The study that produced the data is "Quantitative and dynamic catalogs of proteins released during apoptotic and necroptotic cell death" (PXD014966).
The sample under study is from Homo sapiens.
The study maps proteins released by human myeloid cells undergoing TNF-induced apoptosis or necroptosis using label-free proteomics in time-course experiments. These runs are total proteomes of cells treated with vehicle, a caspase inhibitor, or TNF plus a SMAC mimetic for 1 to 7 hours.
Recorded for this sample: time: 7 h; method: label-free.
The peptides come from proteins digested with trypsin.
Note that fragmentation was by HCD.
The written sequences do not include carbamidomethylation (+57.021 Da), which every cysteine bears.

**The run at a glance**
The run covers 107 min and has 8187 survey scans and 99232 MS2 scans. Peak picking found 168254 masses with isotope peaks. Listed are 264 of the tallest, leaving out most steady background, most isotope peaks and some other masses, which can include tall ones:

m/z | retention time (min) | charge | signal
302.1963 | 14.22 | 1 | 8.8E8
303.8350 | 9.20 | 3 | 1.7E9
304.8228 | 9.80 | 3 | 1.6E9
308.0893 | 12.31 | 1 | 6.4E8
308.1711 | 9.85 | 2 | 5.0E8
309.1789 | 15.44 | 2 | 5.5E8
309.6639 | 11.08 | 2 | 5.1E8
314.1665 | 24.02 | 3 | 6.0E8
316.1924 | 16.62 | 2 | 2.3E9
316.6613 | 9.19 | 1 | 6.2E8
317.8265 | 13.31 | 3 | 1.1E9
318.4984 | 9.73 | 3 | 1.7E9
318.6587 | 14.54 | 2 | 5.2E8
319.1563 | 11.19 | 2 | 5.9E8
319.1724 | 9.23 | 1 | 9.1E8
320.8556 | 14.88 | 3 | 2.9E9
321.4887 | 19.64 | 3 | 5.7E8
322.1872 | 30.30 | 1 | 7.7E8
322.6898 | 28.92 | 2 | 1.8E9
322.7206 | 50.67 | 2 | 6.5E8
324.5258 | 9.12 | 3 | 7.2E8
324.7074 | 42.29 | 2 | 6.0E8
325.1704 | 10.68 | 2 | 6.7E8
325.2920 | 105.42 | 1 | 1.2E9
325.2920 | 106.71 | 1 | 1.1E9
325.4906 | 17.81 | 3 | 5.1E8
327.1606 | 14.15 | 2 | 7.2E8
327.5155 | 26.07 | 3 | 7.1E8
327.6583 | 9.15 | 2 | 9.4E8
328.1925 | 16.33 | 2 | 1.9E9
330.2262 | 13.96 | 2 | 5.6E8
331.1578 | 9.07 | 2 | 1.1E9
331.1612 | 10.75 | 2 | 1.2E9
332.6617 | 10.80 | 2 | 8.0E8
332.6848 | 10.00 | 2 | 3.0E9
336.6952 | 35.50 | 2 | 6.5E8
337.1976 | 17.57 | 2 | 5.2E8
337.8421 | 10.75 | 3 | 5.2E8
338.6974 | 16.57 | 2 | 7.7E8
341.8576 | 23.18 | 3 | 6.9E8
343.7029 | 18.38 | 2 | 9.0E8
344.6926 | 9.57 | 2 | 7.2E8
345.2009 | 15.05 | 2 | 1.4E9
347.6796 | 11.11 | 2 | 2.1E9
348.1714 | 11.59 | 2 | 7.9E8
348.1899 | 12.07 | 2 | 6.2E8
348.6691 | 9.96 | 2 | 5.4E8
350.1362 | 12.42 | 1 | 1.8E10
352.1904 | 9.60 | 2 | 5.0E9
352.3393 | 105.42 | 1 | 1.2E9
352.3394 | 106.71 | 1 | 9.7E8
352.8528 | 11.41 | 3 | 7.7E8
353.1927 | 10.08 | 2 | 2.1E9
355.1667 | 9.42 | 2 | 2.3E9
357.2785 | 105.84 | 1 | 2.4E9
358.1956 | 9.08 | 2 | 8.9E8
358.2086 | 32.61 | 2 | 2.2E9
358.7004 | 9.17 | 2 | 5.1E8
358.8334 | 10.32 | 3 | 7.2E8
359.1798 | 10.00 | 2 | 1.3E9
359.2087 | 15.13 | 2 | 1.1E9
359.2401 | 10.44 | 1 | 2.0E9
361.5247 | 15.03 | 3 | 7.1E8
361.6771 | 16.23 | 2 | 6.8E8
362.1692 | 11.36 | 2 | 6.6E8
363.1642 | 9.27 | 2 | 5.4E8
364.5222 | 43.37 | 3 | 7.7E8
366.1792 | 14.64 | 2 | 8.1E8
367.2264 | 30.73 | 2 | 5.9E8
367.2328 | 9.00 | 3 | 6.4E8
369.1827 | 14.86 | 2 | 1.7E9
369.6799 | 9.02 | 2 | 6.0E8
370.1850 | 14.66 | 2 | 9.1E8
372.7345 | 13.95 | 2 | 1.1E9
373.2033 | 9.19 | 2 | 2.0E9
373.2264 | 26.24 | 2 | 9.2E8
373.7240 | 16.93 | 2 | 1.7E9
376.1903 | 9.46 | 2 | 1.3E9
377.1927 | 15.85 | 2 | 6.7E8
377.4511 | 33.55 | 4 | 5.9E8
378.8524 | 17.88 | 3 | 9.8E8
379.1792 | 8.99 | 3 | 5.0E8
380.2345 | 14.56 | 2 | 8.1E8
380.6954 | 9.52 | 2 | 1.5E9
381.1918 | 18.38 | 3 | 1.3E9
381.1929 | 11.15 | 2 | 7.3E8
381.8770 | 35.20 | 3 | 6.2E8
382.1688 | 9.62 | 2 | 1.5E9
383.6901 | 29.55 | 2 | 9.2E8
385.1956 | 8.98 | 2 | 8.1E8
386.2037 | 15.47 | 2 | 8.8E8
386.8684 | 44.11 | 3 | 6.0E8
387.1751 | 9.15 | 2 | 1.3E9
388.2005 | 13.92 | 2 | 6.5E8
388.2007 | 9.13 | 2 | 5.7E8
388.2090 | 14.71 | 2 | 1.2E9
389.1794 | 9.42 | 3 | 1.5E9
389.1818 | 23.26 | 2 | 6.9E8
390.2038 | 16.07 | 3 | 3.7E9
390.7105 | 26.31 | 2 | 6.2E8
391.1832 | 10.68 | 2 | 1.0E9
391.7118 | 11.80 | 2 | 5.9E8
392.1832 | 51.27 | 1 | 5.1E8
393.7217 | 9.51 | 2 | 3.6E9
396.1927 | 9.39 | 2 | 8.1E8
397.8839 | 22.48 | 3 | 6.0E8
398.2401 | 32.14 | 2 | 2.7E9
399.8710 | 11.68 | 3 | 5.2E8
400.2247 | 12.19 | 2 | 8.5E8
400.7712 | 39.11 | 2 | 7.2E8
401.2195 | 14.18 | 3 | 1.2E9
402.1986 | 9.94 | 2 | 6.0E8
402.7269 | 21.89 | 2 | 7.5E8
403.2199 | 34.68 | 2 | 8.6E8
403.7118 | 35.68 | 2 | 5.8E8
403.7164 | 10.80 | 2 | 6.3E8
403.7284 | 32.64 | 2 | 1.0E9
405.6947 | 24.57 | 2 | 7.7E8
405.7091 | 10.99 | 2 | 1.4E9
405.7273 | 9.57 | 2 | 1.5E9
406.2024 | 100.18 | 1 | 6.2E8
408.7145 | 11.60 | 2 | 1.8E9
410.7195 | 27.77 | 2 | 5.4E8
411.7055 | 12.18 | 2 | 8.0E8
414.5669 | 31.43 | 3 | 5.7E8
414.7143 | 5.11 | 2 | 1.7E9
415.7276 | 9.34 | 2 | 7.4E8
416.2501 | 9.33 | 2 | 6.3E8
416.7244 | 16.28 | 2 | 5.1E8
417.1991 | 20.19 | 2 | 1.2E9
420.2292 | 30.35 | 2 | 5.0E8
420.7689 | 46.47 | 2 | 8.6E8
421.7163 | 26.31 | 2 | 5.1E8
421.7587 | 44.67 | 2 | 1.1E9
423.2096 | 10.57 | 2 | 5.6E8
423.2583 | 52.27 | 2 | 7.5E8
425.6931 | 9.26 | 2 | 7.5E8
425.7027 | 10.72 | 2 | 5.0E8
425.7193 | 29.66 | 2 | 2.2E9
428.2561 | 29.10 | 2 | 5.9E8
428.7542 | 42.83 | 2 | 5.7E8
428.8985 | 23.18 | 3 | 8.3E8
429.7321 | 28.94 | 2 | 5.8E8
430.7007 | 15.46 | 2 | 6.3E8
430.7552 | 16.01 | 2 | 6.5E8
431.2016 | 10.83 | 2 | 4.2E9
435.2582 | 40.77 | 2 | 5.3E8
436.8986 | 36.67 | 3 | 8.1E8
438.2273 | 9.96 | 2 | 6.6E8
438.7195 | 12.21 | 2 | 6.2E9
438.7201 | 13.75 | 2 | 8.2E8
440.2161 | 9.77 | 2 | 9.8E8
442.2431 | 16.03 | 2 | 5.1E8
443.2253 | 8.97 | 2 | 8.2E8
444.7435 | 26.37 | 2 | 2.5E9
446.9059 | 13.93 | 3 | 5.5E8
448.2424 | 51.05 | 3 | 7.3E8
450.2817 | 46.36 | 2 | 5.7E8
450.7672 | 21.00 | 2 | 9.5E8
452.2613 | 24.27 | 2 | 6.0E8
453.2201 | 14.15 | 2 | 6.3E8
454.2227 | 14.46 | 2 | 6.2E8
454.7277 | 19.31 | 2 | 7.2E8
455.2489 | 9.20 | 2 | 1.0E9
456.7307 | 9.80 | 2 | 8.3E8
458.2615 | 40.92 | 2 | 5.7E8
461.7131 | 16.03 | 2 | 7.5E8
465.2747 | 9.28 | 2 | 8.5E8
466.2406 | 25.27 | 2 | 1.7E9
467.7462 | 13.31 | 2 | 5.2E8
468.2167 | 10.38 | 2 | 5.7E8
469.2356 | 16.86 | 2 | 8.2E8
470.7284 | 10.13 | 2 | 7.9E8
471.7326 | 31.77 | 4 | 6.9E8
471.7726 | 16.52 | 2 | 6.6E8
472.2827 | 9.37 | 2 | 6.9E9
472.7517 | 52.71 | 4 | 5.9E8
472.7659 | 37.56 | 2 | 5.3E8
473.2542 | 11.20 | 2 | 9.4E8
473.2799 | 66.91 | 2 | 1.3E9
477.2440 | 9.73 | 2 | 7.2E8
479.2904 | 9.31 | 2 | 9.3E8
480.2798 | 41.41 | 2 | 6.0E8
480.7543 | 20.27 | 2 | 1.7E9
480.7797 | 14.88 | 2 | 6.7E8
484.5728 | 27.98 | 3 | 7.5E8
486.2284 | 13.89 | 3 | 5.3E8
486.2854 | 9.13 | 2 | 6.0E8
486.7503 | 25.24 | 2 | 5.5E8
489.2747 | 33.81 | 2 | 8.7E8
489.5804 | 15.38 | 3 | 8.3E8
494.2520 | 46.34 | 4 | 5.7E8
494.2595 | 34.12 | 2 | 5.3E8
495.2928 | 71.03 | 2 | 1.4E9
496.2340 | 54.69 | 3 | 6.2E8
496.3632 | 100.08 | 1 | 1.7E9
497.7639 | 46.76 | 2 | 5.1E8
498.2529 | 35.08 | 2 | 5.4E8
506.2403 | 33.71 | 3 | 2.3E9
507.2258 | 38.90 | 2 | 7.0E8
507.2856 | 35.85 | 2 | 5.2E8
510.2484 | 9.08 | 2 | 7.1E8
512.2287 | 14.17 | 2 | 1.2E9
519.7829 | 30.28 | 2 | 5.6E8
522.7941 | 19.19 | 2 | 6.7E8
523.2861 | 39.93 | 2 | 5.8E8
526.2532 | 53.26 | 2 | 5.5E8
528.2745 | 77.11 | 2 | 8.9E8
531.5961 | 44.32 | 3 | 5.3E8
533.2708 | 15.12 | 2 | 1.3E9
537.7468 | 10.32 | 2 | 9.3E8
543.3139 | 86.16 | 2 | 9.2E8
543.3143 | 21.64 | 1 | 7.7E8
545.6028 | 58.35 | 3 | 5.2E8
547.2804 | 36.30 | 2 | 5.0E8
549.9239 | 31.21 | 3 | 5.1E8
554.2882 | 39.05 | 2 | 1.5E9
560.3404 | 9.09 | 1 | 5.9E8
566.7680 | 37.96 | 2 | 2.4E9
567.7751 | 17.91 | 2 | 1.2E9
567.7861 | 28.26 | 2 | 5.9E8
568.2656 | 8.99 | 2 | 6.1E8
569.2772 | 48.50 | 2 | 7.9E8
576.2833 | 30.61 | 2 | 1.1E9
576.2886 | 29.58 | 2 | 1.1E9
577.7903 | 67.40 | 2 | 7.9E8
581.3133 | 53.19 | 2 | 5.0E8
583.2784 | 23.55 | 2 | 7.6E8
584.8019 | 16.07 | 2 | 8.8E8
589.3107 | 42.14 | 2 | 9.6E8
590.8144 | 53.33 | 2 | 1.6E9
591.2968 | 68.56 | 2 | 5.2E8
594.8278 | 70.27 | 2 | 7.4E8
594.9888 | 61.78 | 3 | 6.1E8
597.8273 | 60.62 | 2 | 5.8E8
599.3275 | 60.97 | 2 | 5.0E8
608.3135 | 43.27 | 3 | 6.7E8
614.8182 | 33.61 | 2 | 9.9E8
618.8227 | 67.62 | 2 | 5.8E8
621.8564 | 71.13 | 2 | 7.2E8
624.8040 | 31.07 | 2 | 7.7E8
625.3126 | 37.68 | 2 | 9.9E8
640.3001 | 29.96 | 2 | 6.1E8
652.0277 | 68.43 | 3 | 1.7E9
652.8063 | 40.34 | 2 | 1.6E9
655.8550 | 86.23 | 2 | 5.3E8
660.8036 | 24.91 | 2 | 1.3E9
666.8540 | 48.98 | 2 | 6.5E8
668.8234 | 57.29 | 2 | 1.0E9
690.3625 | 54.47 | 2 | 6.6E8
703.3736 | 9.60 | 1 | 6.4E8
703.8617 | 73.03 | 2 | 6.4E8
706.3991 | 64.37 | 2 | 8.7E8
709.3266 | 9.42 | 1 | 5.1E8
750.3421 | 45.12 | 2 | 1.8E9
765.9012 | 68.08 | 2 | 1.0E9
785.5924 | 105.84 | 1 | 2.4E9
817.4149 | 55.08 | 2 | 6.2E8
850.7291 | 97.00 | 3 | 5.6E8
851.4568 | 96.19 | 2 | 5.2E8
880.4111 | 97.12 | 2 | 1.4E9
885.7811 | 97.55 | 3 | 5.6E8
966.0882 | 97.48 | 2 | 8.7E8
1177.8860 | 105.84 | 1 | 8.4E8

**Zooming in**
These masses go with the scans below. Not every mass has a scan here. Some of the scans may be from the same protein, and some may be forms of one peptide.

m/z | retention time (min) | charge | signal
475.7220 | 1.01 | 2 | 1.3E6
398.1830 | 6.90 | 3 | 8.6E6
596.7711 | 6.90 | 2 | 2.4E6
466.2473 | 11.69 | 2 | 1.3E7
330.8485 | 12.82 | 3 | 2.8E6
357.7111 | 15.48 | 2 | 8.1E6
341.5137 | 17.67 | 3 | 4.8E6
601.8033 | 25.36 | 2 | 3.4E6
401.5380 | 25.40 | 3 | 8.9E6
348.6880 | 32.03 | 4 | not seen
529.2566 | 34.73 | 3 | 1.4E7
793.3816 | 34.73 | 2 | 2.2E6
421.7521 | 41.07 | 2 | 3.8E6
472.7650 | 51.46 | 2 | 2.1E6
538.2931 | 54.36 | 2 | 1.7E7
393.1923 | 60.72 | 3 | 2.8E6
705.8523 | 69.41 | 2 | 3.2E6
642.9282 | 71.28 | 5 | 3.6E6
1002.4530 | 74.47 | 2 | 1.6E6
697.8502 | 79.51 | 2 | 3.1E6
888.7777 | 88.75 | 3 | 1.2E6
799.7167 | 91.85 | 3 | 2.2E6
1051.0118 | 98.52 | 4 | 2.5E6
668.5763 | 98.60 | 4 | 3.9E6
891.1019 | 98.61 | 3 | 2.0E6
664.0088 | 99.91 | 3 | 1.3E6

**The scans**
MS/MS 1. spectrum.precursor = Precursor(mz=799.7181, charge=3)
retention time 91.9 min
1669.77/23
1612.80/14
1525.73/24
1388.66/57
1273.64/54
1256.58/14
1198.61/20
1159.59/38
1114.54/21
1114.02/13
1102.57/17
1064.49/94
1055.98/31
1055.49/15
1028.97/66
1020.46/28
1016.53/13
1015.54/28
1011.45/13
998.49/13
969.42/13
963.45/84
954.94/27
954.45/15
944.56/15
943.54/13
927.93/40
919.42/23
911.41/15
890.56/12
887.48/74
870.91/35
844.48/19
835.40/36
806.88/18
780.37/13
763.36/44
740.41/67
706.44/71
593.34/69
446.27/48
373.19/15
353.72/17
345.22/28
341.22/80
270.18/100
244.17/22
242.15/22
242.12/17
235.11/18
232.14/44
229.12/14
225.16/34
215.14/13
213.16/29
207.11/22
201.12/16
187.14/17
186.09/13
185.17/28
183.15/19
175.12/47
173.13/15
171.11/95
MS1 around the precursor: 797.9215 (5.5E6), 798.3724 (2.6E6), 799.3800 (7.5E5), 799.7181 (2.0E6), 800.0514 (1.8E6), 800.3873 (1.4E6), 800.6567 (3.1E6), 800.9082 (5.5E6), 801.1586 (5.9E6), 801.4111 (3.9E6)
Possible identities:
1. GLVAMANAGSHDNGSQFFFTLGR	confident, 99%
Peaks accounted for: y1 = 175.12, y2 = 232.14, y3 = 345.22, y4 = 446.27, y5 = 593.34, y6 = 740.41, y7 = 887.48, y8 = 1015.54, y9 = 1102.57, y10 = 1159.59, y11 = 1273.64, y12 = 1388.66, y13 = 1525.73, y13²⁺ = 763.36, y14²⁺ = 806.88, y15 = 1669.77, y15²⁺ = 835.40, y16²⁺ = 870.91, y17²⁺ = 927.93, y18²⁺ = 963.45, y19²⁺ = 1028.97, y20²⁺ = 1064.49, y21²⁺ = 1114.02, b2 = 171.11, b3 = 270.18, b4 = 341.22, y17-NH3²⁺ = 919.42, y18-H2O²⁺ = 954.45, y18-NH3²⁺ = 954.94, y19-NH3²⁺ = 1020.46, y20-H2O²⁺ = 1055.49, y20-NH3²⁺ = 1055.98, internal LV-CO = 185.17, internal AN = 186.09, internal TL-CO = 187.14, internal LV = 213.16, internal TL = 215.14, internal VAMA = 373.19

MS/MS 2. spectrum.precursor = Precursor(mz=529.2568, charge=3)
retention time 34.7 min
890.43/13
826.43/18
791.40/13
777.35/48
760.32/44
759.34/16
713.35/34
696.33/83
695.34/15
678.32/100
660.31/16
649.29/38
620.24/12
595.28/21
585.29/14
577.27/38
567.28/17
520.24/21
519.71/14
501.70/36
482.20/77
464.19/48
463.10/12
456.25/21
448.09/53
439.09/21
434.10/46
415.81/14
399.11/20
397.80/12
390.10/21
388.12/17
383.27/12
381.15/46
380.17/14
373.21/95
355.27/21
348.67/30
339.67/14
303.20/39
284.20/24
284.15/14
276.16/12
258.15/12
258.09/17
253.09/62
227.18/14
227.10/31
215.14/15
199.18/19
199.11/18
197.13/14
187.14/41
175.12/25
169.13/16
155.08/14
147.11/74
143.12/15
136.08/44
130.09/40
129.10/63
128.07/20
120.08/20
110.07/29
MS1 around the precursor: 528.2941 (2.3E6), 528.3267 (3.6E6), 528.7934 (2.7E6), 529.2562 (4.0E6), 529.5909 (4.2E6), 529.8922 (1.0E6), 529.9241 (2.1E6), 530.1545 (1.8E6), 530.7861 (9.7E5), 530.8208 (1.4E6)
Possible identities:
1. DHQTITIQEM(ox)PEK	confident, 99%
Peaks accounted for: y1 = 147.11, y2 = 276.16, y3 = 373.21, y5 = 649.29, y6 = 777.35, y7 = 890.43, b2 = 253.09, b3 = 381.15, b4 = 482.20, b5 = 595.28, b6 = 696.33, b6²⁺ = 348.67, y1-H2O = 129.10, y1-NH3 = 130.09, y2-H2O = 258.15, y4-CH4SO = 456.25, y5-CH4SO = 585.29, y6-CH4SO = 713.35, y6-H2O = 759.34, y6-NH3 = 760.32, y6-H2O²⁺ = 380.17, y7-CH4SO = 826.43, b4-H2O = 464.19, b5-H2O = 577.27, b6-H2O = 678.32, b6-H2O²⁺ = 339.67, internal TI-CO = 187.14, internal TI-H2O = 197.13, internal PE-CO = 199.11, internal TI = 215.14, internal PE = 227.10, immonium H = 110.07

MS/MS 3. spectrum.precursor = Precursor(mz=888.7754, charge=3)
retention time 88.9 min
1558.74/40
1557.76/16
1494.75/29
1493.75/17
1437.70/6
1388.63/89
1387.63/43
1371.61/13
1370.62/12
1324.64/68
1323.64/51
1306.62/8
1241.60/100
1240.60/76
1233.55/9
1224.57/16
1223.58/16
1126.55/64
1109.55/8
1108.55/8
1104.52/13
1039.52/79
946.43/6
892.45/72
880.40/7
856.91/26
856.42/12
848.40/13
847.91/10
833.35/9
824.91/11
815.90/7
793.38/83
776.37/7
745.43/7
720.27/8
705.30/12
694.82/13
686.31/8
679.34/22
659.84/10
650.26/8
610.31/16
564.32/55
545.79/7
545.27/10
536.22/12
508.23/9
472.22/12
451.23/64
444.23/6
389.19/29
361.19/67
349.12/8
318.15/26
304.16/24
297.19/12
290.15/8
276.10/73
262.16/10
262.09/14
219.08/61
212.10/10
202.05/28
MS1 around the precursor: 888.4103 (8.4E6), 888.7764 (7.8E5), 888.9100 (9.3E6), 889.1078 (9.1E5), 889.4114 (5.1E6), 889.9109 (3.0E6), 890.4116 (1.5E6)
Possible identities:
1. TM(ox)HHLLLEVEVIEGTLQCPESGR	probable, 90%
Peaks accounted for: y5 = 545.27, y6 = 705.30, y7 = 833.35, y8 = 946.43, y10 = 1104.52, y11 = 1233.55, b9²⁺ = 545.79, b10²⁺ = 610.31, b11²⁺ = 659.84

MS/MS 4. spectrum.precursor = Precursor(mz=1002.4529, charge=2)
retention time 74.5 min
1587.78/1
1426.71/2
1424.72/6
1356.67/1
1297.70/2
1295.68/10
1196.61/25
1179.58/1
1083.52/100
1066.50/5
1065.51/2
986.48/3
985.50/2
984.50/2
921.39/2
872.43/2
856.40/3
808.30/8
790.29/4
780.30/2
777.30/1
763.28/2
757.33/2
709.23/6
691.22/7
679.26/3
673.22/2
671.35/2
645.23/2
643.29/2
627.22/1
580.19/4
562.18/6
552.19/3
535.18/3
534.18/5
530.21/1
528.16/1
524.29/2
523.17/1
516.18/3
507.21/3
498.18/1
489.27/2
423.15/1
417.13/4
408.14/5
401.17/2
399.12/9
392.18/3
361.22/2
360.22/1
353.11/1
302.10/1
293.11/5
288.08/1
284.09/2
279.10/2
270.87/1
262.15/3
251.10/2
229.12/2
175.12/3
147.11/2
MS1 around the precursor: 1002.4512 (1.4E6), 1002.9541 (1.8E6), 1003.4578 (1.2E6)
Possible identities:
1. EGDDYEVIPNSNFYVSR	confident, 99%
Peaks accounted for: y1 = 175.12, y2 = 262.15, y3 = 361.22, y4 = 524.29, y5 = 671.35, y7 = 872.43, y8 = 986.48, y9 = 1083.52, y10 = 1196.61, y11 = 1295.68, y12 = 1424.72, y13 = 1587.78, b3 = 302.10, b4 = 417.13, b5 = 580.19, b6 = 709.23, b7 = 808.30, b8 = 921.39, y9-H2O = 1065.51, y9-NH3 = 1066.50, y10-NH3 = 1179.58, b3-H2O = 284.09, b4-H2O = 399.12, b5-H2O = 562.18, b6-H2O = 691.22, b7-H2O = 790.29, a5 = 552.19, internal EV = 229.12, internal DY-CO = 251.10, internal DY = 279.10, internal GDD = 288.08, internal YE = 293.11, internal YEV = 392.18, internal DYE = 408.14, internal DYEV = 507.21, internal DDYE = 523.17

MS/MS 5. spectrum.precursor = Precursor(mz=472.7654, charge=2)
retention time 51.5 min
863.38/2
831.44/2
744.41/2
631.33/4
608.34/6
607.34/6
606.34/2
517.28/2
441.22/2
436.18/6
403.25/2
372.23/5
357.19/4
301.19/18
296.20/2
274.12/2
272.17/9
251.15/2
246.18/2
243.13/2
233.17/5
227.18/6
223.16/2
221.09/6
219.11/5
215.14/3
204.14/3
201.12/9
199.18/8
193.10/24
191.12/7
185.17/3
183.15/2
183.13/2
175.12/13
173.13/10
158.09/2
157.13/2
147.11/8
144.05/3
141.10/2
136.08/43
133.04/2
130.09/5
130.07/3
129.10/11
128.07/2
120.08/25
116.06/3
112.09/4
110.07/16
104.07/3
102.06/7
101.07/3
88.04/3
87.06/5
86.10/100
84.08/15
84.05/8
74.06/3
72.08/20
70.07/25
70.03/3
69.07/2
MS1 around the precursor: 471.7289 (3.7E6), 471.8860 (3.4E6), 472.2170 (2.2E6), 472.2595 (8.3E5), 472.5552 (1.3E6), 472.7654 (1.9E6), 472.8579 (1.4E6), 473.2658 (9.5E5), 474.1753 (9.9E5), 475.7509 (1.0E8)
Possible identities:
1. LSLCVAPGK	confident, 99%
Peaks accounted for: y1 = 147.11, y2 = 204.14, y3 = 301.19, y4 = 372.23, y6 = 631.33, y7 = 744.41, y8 = 831.44, b2 = 201.12, y1-H2O = 129.10, y1-NH3 = 130.09, b3-H2O = 296.20, a2 = 173.13, internal LC = 274.12, immonium P = 70.07, immonium V = 72.08, immonium K-NH3 = 84.08, immonium L/I = 86.10, immonium C(cam) = 133.04

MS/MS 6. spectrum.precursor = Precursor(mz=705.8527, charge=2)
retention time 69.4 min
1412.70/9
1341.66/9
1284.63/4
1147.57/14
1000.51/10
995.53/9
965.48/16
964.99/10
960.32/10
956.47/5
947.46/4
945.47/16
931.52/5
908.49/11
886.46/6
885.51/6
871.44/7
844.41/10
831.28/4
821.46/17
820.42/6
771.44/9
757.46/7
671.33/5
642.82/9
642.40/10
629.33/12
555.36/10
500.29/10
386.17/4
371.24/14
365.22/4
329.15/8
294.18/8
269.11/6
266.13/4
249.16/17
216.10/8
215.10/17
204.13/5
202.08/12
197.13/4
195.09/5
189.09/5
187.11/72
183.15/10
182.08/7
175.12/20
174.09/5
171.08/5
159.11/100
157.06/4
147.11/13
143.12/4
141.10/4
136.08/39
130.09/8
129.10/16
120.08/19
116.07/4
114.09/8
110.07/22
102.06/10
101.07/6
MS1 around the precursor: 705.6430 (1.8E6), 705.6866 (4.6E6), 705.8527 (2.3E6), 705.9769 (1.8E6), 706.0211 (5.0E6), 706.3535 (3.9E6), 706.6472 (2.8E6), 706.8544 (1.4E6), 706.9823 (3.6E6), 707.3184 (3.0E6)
Possible identities:
1. DVNSSSPVM(ox)LAFK	confident, 99%
Peaks accounted for: y1 = 147.11, y2 = 294.18, y3 = 365.22, y7 = 821.46, y8 = 908.49, y9 = 995.53, b2 = 215.10, b3 = 329.15, y1-H2O = 129.10, y1-NH3 = 130.09, y7-CH4SO = 757.46, y9-CH4SO = 931.52, a2 = 187.11, immonium F = 120.08

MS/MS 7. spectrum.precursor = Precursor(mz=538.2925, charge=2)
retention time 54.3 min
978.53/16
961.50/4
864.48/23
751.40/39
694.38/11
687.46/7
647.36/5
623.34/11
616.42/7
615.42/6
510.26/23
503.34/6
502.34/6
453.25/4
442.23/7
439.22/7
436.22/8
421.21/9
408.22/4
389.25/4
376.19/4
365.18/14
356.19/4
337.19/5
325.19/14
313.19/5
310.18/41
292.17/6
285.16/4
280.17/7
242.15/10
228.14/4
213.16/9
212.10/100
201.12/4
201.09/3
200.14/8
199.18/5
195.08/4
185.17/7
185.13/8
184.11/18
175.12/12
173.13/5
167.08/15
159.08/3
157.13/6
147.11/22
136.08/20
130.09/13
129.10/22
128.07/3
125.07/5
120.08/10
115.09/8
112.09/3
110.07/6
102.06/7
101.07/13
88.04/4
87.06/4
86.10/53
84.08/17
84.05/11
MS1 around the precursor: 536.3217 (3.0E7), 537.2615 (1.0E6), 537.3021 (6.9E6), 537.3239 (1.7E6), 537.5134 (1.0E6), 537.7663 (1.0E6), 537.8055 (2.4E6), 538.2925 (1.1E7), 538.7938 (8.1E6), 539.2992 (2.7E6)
Possible identities:
1. PNLGAIAEYK	confident, 99%
Peaks accounted for: y1 = 147.11, y2 = 310.18, y3 = 439.22, y4 = 510.26, y5 = 623.34, y6 = 694.38, y7 = 751.40, y8 = 864.48, y9 = 978.53, b2 = 212.10, b3 = 325.19, b5 = 453.25, y1-H2O = 129.10, y1-NH3 = 130.09, y2-H2O = 292.17, y3-H2O = 421.21, y9-NH3 = 961.50, b2-NH3 = 195.08, b4-NH3 = 365.18, b5-NH3 = 436.22, a2 = 184.11, internal AI-CO = 157.13, internal AI = 185.13, internal NL-CO = 200.14, internal AE = 201.09, internal NL = 228.14, internal LGA = 242.15, internal NLG = 285.16, internal GAIA = 313.19, internal NLGA = 356.19, immonium E-H2O = 84.05, immonium K-NH3 = 84.08, immonium L/I = 86.10, immonium N = 87.06, immonium E = 102.06, immonium Y = 136.08

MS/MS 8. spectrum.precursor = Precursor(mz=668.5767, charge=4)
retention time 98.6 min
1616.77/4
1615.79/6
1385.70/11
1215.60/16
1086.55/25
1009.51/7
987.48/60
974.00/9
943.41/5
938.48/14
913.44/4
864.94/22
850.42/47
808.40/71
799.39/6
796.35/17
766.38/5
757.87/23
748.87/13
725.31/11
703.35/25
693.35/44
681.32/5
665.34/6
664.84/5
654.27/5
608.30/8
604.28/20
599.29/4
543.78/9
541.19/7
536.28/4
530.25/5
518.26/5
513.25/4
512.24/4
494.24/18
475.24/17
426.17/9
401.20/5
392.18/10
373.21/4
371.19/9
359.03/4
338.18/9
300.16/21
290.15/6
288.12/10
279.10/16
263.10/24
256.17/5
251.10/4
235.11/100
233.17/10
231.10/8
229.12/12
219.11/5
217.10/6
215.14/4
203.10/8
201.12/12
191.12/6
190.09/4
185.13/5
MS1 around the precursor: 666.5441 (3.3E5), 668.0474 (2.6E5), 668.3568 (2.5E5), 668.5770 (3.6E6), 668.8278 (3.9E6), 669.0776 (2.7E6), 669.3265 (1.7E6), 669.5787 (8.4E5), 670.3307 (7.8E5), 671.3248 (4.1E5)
Possible identities:
1. DFYDLAAFITEGLEVHFVEHYR	confident, 99%
Peaks accounted for: y2 = 338.18, y3 = 475.24, y4 = 604.28, y5 = 703.35, y6 = 850.42, y7 = 987.48, y7²⁺ = 494.24, y8 = 1086.55, y8²⁺ = 543.78, y9 = 1215.60, y9²⁺ = 608.30, y10²⁺ = 664.84, y11 = 1385.70, y11²⁺ = 693.35, y12²⁺ = 757.87, y13 = 1615.79, y13²⁺ = 808.40, y14²⁺ = 864.94, y15²⁺ = 938.48, y16²⁺ = 974.00, y17²⁺ = 1009.51, b2 = 263.10, b3 = 426.17, b4 = 541.19, b5 = 654.27, b6 = 725.31, b7 = 796.35, b8 = 943.41, y9-H2O²⁺ = 599.29, y12-H2O²⁺ = 748.87, y13-H2O²⁺ = 799.39, a2 = 235.11, internal LA = 185.13, internal AF-CO = 191.12, internal DL-CO = 201.12, internal TE-CO = 203.10, internal IT = 215.14, internal AF = 219.11, internal DL = 229.12, internal TE = 231.10, internal YD-CO = 251.10, internal LAA = 256.17, internal YD = 279.10, internal TEG = 288.12, internal AAF = 290.15, internal DLA = 300.16, internal DLAA = 371.19, internal YDL = 392.18, internal ITEG = 401.20, internal EVHF = 513.25, y10²⁺+i = 665.34

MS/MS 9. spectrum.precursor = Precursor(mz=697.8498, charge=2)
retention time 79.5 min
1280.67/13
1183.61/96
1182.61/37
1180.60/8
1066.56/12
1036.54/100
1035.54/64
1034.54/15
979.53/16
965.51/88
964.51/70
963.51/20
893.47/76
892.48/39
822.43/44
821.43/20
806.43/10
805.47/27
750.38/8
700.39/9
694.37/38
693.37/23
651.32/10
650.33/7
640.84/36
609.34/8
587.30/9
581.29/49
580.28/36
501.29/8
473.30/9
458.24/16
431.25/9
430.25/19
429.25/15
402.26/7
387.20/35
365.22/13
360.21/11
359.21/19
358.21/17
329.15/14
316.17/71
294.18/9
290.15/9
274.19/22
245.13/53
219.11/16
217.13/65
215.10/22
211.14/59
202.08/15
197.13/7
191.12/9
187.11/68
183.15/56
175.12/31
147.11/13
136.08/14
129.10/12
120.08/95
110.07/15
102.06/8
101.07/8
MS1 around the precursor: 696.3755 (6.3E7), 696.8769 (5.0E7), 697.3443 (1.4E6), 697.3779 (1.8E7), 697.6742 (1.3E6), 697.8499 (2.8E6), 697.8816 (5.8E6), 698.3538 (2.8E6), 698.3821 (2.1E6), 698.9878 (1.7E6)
Compared with scan 6, the neutral mass is about 16.01 Da lighter. Recurring here: that scan's b2, b3, y1, y2 and y3. Moved by the same mass: scan 6's y7 to 805.47, y9 to 979.53.
Possible identities:
1. DVNSSSPVMLAFK	confident, 99%
Peaks accounted for: y1 = 147.11, y2 = 294.18, y3 = 365.22, y5 = 609.34, y7 = 805.47, y9 = 979.53, y10 = 1066.56, y11 = 1180.60, b2 = 215.10, b3 = 329.15, y1-H2O = 129.10, a2 = 187.11, immonium F = 120.08
Probable second peptide in the scan: LPFAAAQIGNSFR [z=2] - y1 = 175.12, b2 = 211.14, b3 = 358.21, b4 = 429.25, y5 = 580.28, y6 = 693.37, y7 = 821.43, y9 = 963.51, y10 = 1034.54

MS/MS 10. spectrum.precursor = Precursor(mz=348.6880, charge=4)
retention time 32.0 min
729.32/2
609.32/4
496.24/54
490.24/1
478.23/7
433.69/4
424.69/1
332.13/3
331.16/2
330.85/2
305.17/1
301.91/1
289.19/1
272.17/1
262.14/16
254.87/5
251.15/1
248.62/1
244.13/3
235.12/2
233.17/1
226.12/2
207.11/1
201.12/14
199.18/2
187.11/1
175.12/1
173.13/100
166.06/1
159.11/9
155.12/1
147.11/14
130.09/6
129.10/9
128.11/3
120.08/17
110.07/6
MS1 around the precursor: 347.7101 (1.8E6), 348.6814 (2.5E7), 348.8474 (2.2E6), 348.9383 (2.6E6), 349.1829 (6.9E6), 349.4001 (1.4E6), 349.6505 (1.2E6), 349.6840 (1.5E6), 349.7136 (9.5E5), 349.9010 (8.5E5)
Possible identities:
1. LSVLIHNSDEHK	confident, 99%
Peaks accounted for: y1 = 147.11, y3²⁺ = 207.11, y6 = 729.32, y7²⁺ = 433.69, y8²⁺ = 490.24, b2 = 201.12, y1-H2O = 129.10, y1-NH3 = 130.09, y7-H2O²⁺ = 424.69, a2 = 173.13, internal SV-CO = 159.11, internal SV = 187.11, internal IH = 251.15, immonium H = 110.07

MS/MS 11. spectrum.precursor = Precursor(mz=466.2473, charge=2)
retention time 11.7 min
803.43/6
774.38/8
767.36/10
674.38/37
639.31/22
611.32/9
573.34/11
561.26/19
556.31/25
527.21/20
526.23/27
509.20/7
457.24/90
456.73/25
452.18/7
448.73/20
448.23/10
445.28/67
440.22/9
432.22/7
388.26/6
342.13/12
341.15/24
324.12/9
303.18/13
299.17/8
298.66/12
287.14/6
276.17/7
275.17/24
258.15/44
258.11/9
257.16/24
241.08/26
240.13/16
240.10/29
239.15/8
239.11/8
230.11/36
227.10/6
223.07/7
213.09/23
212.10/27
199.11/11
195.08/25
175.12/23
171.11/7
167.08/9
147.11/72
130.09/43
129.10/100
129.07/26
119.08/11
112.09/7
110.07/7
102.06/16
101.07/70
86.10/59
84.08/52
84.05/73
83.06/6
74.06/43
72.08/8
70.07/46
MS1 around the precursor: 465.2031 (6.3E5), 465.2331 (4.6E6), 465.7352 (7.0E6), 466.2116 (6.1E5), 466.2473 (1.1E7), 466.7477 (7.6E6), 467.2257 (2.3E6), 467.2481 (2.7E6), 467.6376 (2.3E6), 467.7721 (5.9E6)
Possible identities:
1. QETQGLQK	confident, 99%
Peaks accounted for: y1 = 147.11, y2 = 275.17, y3 = 388.26, y4 = 445.28, y5 = 573.34, y6 = 674.38, y7 = 803.43, b2 = 258.11, y1-H2O = 129.10, y1-NH3 = 130.09, y2-H2O = 257.16, y2-NH3 = 258.15, y5-NH3 = 556.31, b2-H2O = 240.10, b2-NH3 = 241.08, b3-H2O = 341.15, b3-NH3 = 342.13, b5-H2O = 526.23, b5-NH3 = 527.21, b6-H2O = 639.31, b7-H2O = 767.36, a1 = 101.07, a2 = 230.11, precursor-H2O²⁺ = 457.24, internal GL = 171.11, internal TQG = 287.14, internal QGL = 299.17, immonium T = 74.06, immonium E-H2O = 84.05, immonium K-NH3 = 84.08, immonium L/I = 86.10, immonium E = 102.06

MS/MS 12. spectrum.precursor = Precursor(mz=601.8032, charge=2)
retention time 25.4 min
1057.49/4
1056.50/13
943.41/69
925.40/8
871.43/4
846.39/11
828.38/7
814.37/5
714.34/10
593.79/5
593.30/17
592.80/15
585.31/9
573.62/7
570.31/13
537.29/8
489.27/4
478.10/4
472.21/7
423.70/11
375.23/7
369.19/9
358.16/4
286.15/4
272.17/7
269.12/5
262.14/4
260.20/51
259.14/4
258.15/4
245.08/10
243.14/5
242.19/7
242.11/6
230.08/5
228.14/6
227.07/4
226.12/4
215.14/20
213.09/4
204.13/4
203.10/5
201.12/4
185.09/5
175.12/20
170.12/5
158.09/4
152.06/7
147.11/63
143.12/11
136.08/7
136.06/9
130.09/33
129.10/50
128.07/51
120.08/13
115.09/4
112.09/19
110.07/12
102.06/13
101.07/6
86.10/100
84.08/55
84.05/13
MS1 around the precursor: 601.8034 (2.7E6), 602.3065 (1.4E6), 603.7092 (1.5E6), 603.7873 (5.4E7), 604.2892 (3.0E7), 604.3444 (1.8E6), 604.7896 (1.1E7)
Possible identities:
1. EREGLENDLK	confident, 99%
Peaks accounted for: y1 = 147.11, y2 = 260.20, y3 = 375.23, y4 = 489.27, y9²⁺ = 537.29, b2 = 286.15, b4 = 472.21, b6 = 714.34, b7 = 828.38, b8 = 943.41, b9 = 1056.50, y1-H2O = 129.10, y1-NH3 = 130.09, y2-H2O = 242.19, b2-NH3 = 269.12, b8-H2O = 925.40, a1 = 102.06, precursor-H2O²⁺ = 592.80, precursor-NH3²⁺ = 593.30, internal LE-CO = 215.14, internal ND = 230.08, internal LE = 243.14, immonium E-H2O = 84.05, immonium K-NH3 = 84.08, immonium L/I = 86.10, immonium R-NH3 = 112.09

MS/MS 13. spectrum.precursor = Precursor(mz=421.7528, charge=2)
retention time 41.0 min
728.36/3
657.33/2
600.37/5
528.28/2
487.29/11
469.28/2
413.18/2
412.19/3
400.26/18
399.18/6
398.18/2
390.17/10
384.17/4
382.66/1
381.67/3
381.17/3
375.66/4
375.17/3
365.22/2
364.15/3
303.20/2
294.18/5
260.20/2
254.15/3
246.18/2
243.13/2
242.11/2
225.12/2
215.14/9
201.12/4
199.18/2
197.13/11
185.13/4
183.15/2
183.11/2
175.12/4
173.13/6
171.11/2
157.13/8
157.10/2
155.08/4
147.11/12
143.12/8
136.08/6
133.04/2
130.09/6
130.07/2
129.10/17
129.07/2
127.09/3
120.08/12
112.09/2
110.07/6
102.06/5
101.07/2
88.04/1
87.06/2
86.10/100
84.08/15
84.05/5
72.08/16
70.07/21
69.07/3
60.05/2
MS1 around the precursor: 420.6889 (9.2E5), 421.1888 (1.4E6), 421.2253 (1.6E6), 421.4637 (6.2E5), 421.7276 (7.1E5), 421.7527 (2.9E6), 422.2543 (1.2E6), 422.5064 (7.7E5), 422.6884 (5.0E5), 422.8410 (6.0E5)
Possible identities:
1. ELLSPGVK	confident, 99%
Peaks accounted for: y1 = 147.11, y2 = 246.18, y3 = 303.20, y4 = 400.26, y5 = 487.29, y6 = 600.37, b2 = 243.13, y1-H2O = 129.10, y1-NH3 = 130.09, y5-H2O = 469.28, b2-H2O = 225.12, a1 = 102.06, a2 = 215.14, internal PG-CO = 127.09, internal PG = 155.08, internal GV = 157.10, internal LS-CO = 173.13, internal LS-H2O = 183.11, internal LS = 201.12, internal SPG = 242.11, internal PGV = 254.15, immonium S = 60.05, immonium P = 70.07, immonium V = 72.08, immonium E-H2O = 84.05, immonium K-NH3 = 84.08, immonium L/I = 86.10

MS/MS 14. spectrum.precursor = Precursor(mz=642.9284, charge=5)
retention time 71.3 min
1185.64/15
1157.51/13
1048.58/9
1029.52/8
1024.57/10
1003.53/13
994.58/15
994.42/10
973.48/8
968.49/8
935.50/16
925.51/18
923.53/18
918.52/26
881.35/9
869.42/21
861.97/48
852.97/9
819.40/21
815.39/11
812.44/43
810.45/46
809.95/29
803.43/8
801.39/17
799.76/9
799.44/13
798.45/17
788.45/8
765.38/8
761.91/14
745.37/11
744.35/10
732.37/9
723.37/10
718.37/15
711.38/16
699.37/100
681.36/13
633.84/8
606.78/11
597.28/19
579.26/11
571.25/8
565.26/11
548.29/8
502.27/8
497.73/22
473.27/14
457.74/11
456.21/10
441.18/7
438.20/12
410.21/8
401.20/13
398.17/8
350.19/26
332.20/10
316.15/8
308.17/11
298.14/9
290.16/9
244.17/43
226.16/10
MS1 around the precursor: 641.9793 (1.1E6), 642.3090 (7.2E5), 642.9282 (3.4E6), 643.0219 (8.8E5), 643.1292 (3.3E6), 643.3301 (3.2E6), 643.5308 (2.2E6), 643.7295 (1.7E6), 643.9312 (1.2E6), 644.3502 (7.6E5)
Possible identities:
1. AFLM(ox)QHAPANDYLVTSHIHLHVPEGATPK	confident, 99%
Peaks accounted for: y2 = 244.17, y5 = 473.27, y7 = 699.37, y7²⁺ = 350.19, y9 = 935.50, y10 = 1048.58, y11 = 1185.64, y14²⁺ = 761.91, y15²⁺ = 812.44, y16²⁺ = 861.97, y17²⁺ = 918.52, b3 = 332.20, b6 = 744.35, b7 = 815.39, b11²⁺ = 606.78, y2-H2O = 226.16, y7-H2O = 681.36, y15-H2O²⁺ = 803.43, y16-H2O²⁺ = 852.97, internal PAND = 398.17, internal PEGAT = 456.21
Probable second peptide in the scan: HGLPPSETIAIVEHINAK [z=3] - b3 = 308.17, y6 = 711.38, y7 = 810.45, b8 = 819.40, y8 = 923.53, y9 = 994.58, b10 = 1003.53

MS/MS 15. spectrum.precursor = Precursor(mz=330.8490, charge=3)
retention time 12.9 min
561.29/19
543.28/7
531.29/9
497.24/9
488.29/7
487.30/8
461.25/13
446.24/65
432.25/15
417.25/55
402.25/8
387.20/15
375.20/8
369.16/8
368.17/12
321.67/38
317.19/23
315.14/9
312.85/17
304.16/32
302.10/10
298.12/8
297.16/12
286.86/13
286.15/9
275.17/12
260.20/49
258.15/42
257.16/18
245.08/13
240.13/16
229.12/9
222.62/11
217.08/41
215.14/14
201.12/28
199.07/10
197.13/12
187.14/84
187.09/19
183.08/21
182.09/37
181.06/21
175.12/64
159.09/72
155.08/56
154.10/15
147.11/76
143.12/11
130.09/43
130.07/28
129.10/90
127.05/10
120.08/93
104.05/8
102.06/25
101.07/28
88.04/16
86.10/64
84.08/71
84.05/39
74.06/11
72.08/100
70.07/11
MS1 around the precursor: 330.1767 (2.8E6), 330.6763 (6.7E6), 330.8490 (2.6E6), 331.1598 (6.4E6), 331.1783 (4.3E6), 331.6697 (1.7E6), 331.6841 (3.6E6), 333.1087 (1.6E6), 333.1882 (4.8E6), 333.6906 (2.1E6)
Possible identities: no confident match

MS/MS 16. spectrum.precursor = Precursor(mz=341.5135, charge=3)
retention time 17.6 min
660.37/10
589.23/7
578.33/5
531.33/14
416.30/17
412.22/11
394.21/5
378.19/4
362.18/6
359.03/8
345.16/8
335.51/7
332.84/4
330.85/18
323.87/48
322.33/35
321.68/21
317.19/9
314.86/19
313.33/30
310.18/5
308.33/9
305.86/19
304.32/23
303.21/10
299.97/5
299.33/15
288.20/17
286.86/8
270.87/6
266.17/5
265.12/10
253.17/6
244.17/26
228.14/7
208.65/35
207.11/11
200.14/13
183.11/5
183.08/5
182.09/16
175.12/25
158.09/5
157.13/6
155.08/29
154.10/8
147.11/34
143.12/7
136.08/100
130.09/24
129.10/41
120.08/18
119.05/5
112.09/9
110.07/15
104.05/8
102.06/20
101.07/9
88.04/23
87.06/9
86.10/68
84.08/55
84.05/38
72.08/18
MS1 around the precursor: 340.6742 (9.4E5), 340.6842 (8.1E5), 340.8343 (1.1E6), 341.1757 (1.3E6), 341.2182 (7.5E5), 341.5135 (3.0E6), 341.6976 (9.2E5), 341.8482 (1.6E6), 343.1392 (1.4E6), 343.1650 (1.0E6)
Possible identities:
1. QAYEDLRK	confident, 99%
Peaks accounted for: y1 = 147.11, y2 = 303.21, y3 = 416.30, y3²⁺ = 208.65, y4 = 531.33, y4²⁺ = 266.17, y5 = 660.37, y6²⁺ = 412.22, y1-H2O = 129.10, y1-NH3 = 130.09, y3-NH3²⁺ = 200.14, y5-H2O²⁺ = 321.68, b2-H2O = 182.09, b2-NH3 = 183.08, b3-H2O = 345.16, b5-H2O = 589.23, a1 = 101.07, precursor-H2O³⁺ = 335.51, immonium E-H2O = 84.05, immonium K-NH3 = 84.08, immonium L/I = 86.10, immonium D = 88.04, immonium E = 102.06, immonium R-NH3 = 112.09, immonium Y = 136.08

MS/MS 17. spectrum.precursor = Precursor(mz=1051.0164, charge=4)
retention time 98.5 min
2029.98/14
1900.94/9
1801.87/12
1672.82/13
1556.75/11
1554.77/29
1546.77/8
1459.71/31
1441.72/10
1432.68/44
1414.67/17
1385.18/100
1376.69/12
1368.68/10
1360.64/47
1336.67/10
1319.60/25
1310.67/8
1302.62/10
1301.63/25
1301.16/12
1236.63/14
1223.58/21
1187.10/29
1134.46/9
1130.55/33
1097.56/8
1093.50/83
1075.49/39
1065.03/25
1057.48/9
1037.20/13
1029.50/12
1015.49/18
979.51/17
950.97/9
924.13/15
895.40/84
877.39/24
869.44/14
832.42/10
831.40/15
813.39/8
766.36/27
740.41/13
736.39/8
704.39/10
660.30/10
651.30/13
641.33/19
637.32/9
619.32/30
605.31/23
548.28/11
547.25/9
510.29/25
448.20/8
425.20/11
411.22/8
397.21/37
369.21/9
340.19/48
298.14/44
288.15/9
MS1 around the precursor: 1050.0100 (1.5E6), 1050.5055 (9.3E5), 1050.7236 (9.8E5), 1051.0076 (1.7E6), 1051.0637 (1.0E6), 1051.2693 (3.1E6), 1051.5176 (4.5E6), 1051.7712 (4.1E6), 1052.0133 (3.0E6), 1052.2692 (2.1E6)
Possible identities:
1. HPAELAM(ox)EPTPELPAEVLMVEVENVVHEDFQVTEEVK	confident, 99%
Peaks accounted for: y5 = 605.31, y6 = 704.39, y8 = 979.51, y10 = 1223.58, y11 = 1360.64, y12 = 1459.71, y14 = 1672.82, y15 = 1801.87, y16 = 1900.94, y16²⁺ = 950.97, y17 = 2029.98, y17²⁺ = 1015.49, y18²⁺ = 1065.03, y19²⁺ = 1130.55, y20²⁺ = 1187.10, y21²⁺ = 1236.63, y22²⁺ = 1301.16, y23²⁺ = 1336.67, y24²⁺ = 1385.18, y25²⁺ = 1441.72, y27²⁺ = 1554.77, b5 = 548.28, b6 = 619.32, b7 = 766.36, b8 = 895.40, b8²⁺ = 448.20, b10 = 1093.50, b10²⁺ = 547.25, b12 = 1319.60, b12²⁺ = 660.30, b13 = 1432.68, y24-NH3²⁺ = 1376.69, b3-H2O = 288.15, b8-CH4SO = 831.40, b8-H2O = 877.39, b10-CH4SO = 1029.50, b10-H2O = 1075.49, b12-H2O²⁺ = 651.30, b13-CH4SO = 1368.68, b13-H2O = 1414.67, internal PAE = 298.14, internal PEL = 340.19, internal PAEV = 397.21, internal PAEL = 411.22, internal EPTP = 425.20, internal PAEVL = 510.29, internal PELPAE = 637.32, internal PAEVLM = 641.33

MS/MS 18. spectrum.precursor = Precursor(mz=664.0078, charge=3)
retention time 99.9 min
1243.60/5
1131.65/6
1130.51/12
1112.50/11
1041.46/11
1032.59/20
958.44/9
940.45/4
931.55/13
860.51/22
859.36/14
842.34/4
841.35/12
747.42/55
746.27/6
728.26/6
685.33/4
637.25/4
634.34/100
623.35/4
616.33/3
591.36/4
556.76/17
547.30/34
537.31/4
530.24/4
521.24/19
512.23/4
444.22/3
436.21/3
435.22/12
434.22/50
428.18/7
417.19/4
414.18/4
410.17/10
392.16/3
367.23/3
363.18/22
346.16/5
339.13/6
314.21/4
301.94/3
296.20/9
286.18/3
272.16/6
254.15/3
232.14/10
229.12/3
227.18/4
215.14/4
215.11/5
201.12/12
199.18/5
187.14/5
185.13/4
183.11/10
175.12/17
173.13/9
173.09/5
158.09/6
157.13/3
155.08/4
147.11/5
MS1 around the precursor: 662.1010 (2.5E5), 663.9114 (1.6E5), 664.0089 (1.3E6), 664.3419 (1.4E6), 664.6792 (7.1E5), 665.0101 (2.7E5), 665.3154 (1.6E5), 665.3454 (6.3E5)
Possible identities:
1. DGPSAGCTIVTALLSLAMGR	confident, 99%
Peaks accounted for: y1 = 175.12, y2 = 232.14, y3 = 363.18, y4 = 434.22, y5 = 547.30, y6 = 634.34, y7 = 747.42, y8 = 860.51, y9 = 931.55, y10 = 1032.59, y11 = 1131.65, b5 = 428.18, b8 = 746.27, b9 = 859.36, b10 = 958.44, b12 = 1130.51, b13 = 1243.60, y1-NH3 = 158.09, y2-NH3 = 215.11, y3-NH3 = 346.16, y4-NH3 = 417.19, y6-H2O = 616.33, b4-H2O = 339.13, b5-H2O = 410.17, b8-H2O = 728.26, b9-H2O = 841.35, b11-H2O = 1041.46, b12-H2O = 1112.50, internal GP = 155.08, internal AL-CO = 157.13, internal TA = 173.09, internal VT-CO = 173.13, internal VT-H2O = 183.11, internal AL = 185.13, internal TI-CO = 187.14, internal LL-CO = 199.18, internal VT = 201.12, internal TI = 215.14, internal LL = 227.18, internal VTA-H2O = 254.15, internal VTA = 272.16, internal TAL = 286.18, internal TIV-H2O = 296.20, internal TIV = 314.21

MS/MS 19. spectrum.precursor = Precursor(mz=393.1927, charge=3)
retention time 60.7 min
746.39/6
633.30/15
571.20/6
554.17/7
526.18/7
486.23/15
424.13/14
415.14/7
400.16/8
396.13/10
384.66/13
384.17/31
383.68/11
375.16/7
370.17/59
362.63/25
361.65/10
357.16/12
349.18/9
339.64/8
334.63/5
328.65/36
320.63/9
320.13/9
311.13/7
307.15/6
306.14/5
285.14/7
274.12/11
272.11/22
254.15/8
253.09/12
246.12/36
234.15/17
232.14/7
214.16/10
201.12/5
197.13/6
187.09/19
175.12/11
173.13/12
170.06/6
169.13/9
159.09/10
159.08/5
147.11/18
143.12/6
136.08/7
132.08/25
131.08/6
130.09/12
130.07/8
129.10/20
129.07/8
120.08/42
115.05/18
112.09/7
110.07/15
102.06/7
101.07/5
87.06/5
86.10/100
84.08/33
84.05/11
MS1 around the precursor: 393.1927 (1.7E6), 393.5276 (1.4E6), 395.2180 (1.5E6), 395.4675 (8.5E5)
Possible identities:
1. SWASLFHDSK	confident, 98%
Peaks accounted for: y1 = 147.11, y2 = 234.15, y3 = 349.18, y4 = 486.23, y5 = 633.30, y6 = 746.39, b2 = 274.12, y1-H2O = 129.10, y1-NH3 = 130.09, a2 = 246.12, internal FHD = 400.16, immonium K-NH3 = 84.08, immonium L/I = 86.10, immonium H = 110.07, immonium F = 120.08, immonium W = 159.09

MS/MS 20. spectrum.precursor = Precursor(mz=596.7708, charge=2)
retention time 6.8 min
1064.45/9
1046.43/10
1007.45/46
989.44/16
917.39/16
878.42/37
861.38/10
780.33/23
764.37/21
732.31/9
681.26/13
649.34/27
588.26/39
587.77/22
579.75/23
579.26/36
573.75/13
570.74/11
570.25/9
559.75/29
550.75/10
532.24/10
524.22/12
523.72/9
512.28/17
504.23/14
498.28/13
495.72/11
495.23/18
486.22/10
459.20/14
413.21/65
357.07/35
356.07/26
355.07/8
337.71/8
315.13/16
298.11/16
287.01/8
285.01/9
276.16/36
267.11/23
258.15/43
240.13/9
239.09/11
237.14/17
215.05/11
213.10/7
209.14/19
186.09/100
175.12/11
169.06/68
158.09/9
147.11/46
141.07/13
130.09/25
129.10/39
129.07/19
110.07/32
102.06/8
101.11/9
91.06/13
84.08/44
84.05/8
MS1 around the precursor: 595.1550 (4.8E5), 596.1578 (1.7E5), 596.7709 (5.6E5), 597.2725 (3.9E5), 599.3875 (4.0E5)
Possible identities:
1. GQENDHVHEK	confident, 99%
Peaks accounted for: y1 = 147.11, y2 = 276.16, y3 = 413.21, y4 = 512.28, y5 = 649.34, y6 = 764.37, y7 = 878.42, y8 = 1007.45, y8²⁺ = 504.23, b2 = 186.09, b3 = 315.13, b6 = 681.26, b7 = 780.33, b8 = 917.39, b8²⁺ = 459.20, b9 = 1046.43, b9²⁺ = 523.72, y1-H2O = 129.10, y1-NH3 = 130.09, y2-H2O = 258.15, y7-NH3 = 861.38, y8-H2O = 989.44, y8-H2O²⁺ = 495.23, y8-NH3²⁺ = 495.72, y9-NH3²⁺ = 559.75, b2-NH3 = 169.06, b3-NH3 = 298.11, a2 = 158.09, precursor-H2O²⁺ = 587.77, precursor-NH3²⁺ = 588.26, internal HV-CO = 209.14, internal HV = 237.14, internal HE = 267.11, immonium E-H2O = 84.05, immonium K-NH3 = 84.08, immonium K = 101.11, immonium E = 102.06, immonium H = 110.07

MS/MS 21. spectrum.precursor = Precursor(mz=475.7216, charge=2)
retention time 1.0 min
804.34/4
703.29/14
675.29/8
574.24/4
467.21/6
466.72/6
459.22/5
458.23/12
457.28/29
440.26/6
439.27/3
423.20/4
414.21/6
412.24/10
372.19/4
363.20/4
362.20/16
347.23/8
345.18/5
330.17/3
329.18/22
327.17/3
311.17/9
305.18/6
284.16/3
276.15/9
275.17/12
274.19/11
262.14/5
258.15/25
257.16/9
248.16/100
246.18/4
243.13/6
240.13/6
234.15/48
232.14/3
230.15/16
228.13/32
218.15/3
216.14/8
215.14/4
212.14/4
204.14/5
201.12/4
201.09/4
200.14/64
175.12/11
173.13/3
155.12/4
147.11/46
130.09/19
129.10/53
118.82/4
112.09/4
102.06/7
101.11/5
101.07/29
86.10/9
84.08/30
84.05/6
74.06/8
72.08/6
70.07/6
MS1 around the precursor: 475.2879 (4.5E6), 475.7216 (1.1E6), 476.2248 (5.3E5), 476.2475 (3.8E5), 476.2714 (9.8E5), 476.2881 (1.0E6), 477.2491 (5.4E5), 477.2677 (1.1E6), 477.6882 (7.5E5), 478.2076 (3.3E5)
Possible identities:
1. KENSESEK	likely, 75%
2. another sequence or form	unlikely, 25%
Peaks accounted for: y1 = 147.11, y2 = 276.15, b2 = 258.15, b3 = 372.19, b4 = 459.22, b6 = 675.29, b7 = 804.34, y1-H2O = 129.10, y1-NH3 = 130.09, y3-H2O = 345.18, b2-H2O = 240.13, a1 = 101.11, a2 = 230.15, precursor-H2O²⁺ = 466.72, precursor-NH3²⁺ = 467.21, immonium E-H2O = 84.05, immonium K-NH3 = 84.08, immonium E = 102.06

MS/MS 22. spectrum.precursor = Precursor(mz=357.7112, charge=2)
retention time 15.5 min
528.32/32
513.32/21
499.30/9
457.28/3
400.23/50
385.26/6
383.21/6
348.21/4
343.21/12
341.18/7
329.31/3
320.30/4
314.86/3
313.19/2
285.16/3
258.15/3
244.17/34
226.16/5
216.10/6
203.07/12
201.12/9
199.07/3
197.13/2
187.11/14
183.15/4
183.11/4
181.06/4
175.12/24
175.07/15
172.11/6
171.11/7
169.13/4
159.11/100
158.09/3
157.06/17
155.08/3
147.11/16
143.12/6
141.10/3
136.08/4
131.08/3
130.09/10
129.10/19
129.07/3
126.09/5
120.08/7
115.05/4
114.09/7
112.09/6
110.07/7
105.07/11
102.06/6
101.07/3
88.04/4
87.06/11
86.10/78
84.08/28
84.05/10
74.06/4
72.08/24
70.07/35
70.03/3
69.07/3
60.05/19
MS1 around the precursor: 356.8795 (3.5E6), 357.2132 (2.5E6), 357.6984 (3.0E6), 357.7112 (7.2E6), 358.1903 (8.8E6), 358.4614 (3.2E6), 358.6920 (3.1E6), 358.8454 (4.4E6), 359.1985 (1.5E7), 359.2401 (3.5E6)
Possible identities:
1. SVAVNPK	likely, 80%
2. another sequence or form	unlikely, 20%
Peaks accounted for: y1 = 147.11, y2 = 244.17, y4 = 457.28, y5 = 528.32, b2 = 187.11, b3 = 258.15, y1-H2O = 129.10, y1-NH3 = 130.09, y2-H2O = 226.16, y3-NH3 = 341.18, a1 = 60.05, a2 = 159.11, internal AVN = 285.16, immonium P = 70.07, immonium V = 72.08, immonium K-NH3 = 84.08, immonium N = 87.06

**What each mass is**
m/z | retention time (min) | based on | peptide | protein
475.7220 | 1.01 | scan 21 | KENSESEK (uncertain) | PPIG, if the peptide is right
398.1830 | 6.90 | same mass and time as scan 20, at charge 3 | GQENDHVHEK | PPIG
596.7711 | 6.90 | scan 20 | GQENDHVHEK | PPIG
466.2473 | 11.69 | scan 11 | QETQGLQK | SMC4
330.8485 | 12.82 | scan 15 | unknown | -
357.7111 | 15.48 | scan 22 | SVAVNPK (uncertain) | SMC4, if the peptide is right
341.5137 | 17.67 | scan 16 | QAYEDLRK | SMC4
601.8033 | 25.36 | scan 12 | EREGLENDLK | PDCD6IP
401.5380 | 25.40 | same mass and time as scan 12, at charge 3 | EREGLENDLK | PDCD6IP
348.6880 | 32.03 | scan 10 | LSVLIHNSDEHK | SMC4
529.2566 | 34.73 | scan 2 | DHQTITIQEM(ox)PEK | MCM3
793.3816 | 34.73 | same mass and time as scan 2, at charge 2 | DHQTITIQEM(ox)PEK | MCM3
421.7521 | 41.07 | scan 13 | ELLSPGVK | USP10
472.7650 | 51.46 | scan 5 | LSLCVAPGK | TREX1
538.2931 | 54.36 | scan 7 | PNLGAIAEYK | SMC4
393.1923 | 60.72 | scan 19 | SWASLFHDSK | USP10
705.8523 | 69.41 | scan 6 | DVNSSSPVM(ox)LAFK | TSNAX
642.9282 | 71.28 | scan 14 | AFLM(ox)QHAPANDYLVTSHIHLHVPEGATPK | LONP1
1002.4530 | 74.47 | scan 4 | EGDDYEVIPNSNFYVSR | SMC4
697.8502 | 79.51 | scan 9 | DVNSSSPVMLAFK | TSNAX
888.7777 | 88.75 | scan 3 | TM(ox)HHLLLEVEVIEGTLQCPESGR | TRMT112
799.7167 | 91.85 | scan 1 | GLVAMANAGSHDNGSQFFFTLGR | CWC27
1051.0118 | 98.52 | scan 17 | HPAELAM(ox)EPTPELPAEVLMVEVENVVHEDFQVTEEVK | LONP1
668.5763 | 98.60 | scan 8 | DFYDLAAFITEGLEVHFVEHYR | LONP1
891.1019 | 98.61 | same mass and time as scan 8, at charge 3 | DFYDLAAFITEGLEVHFVEHYR | LONP1
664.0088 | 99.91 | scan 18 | DGPSAGCTIVTALLSLAMGR | LONP1

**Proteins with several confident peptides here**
- Scans 4, 7, 10, 11 and 16: 5 peptides of Structural maintenance of chromosomes protein 4 (SMC4, Q9NTJ3). These scans cover residues 142-153, 171-187, 469-476, 1088-1097 and 1122-1129 of its 1288 residues. Scan 22 may belong here too.
- Scans 8, 14, 17 and 18: 4 peptides of Lon protease homolog, mitochondrial (LONP1, P36776). These scans cover residues 254-290, 823-871 and 919-940 of its 959 residues.
- Scans 13 and 19: 2 peptides of Ubiquitin carboxyl-terminal hydrolase 10 (USP10, Q14694). These scans cover residues 341-350 and 715-722 of its 798 residues.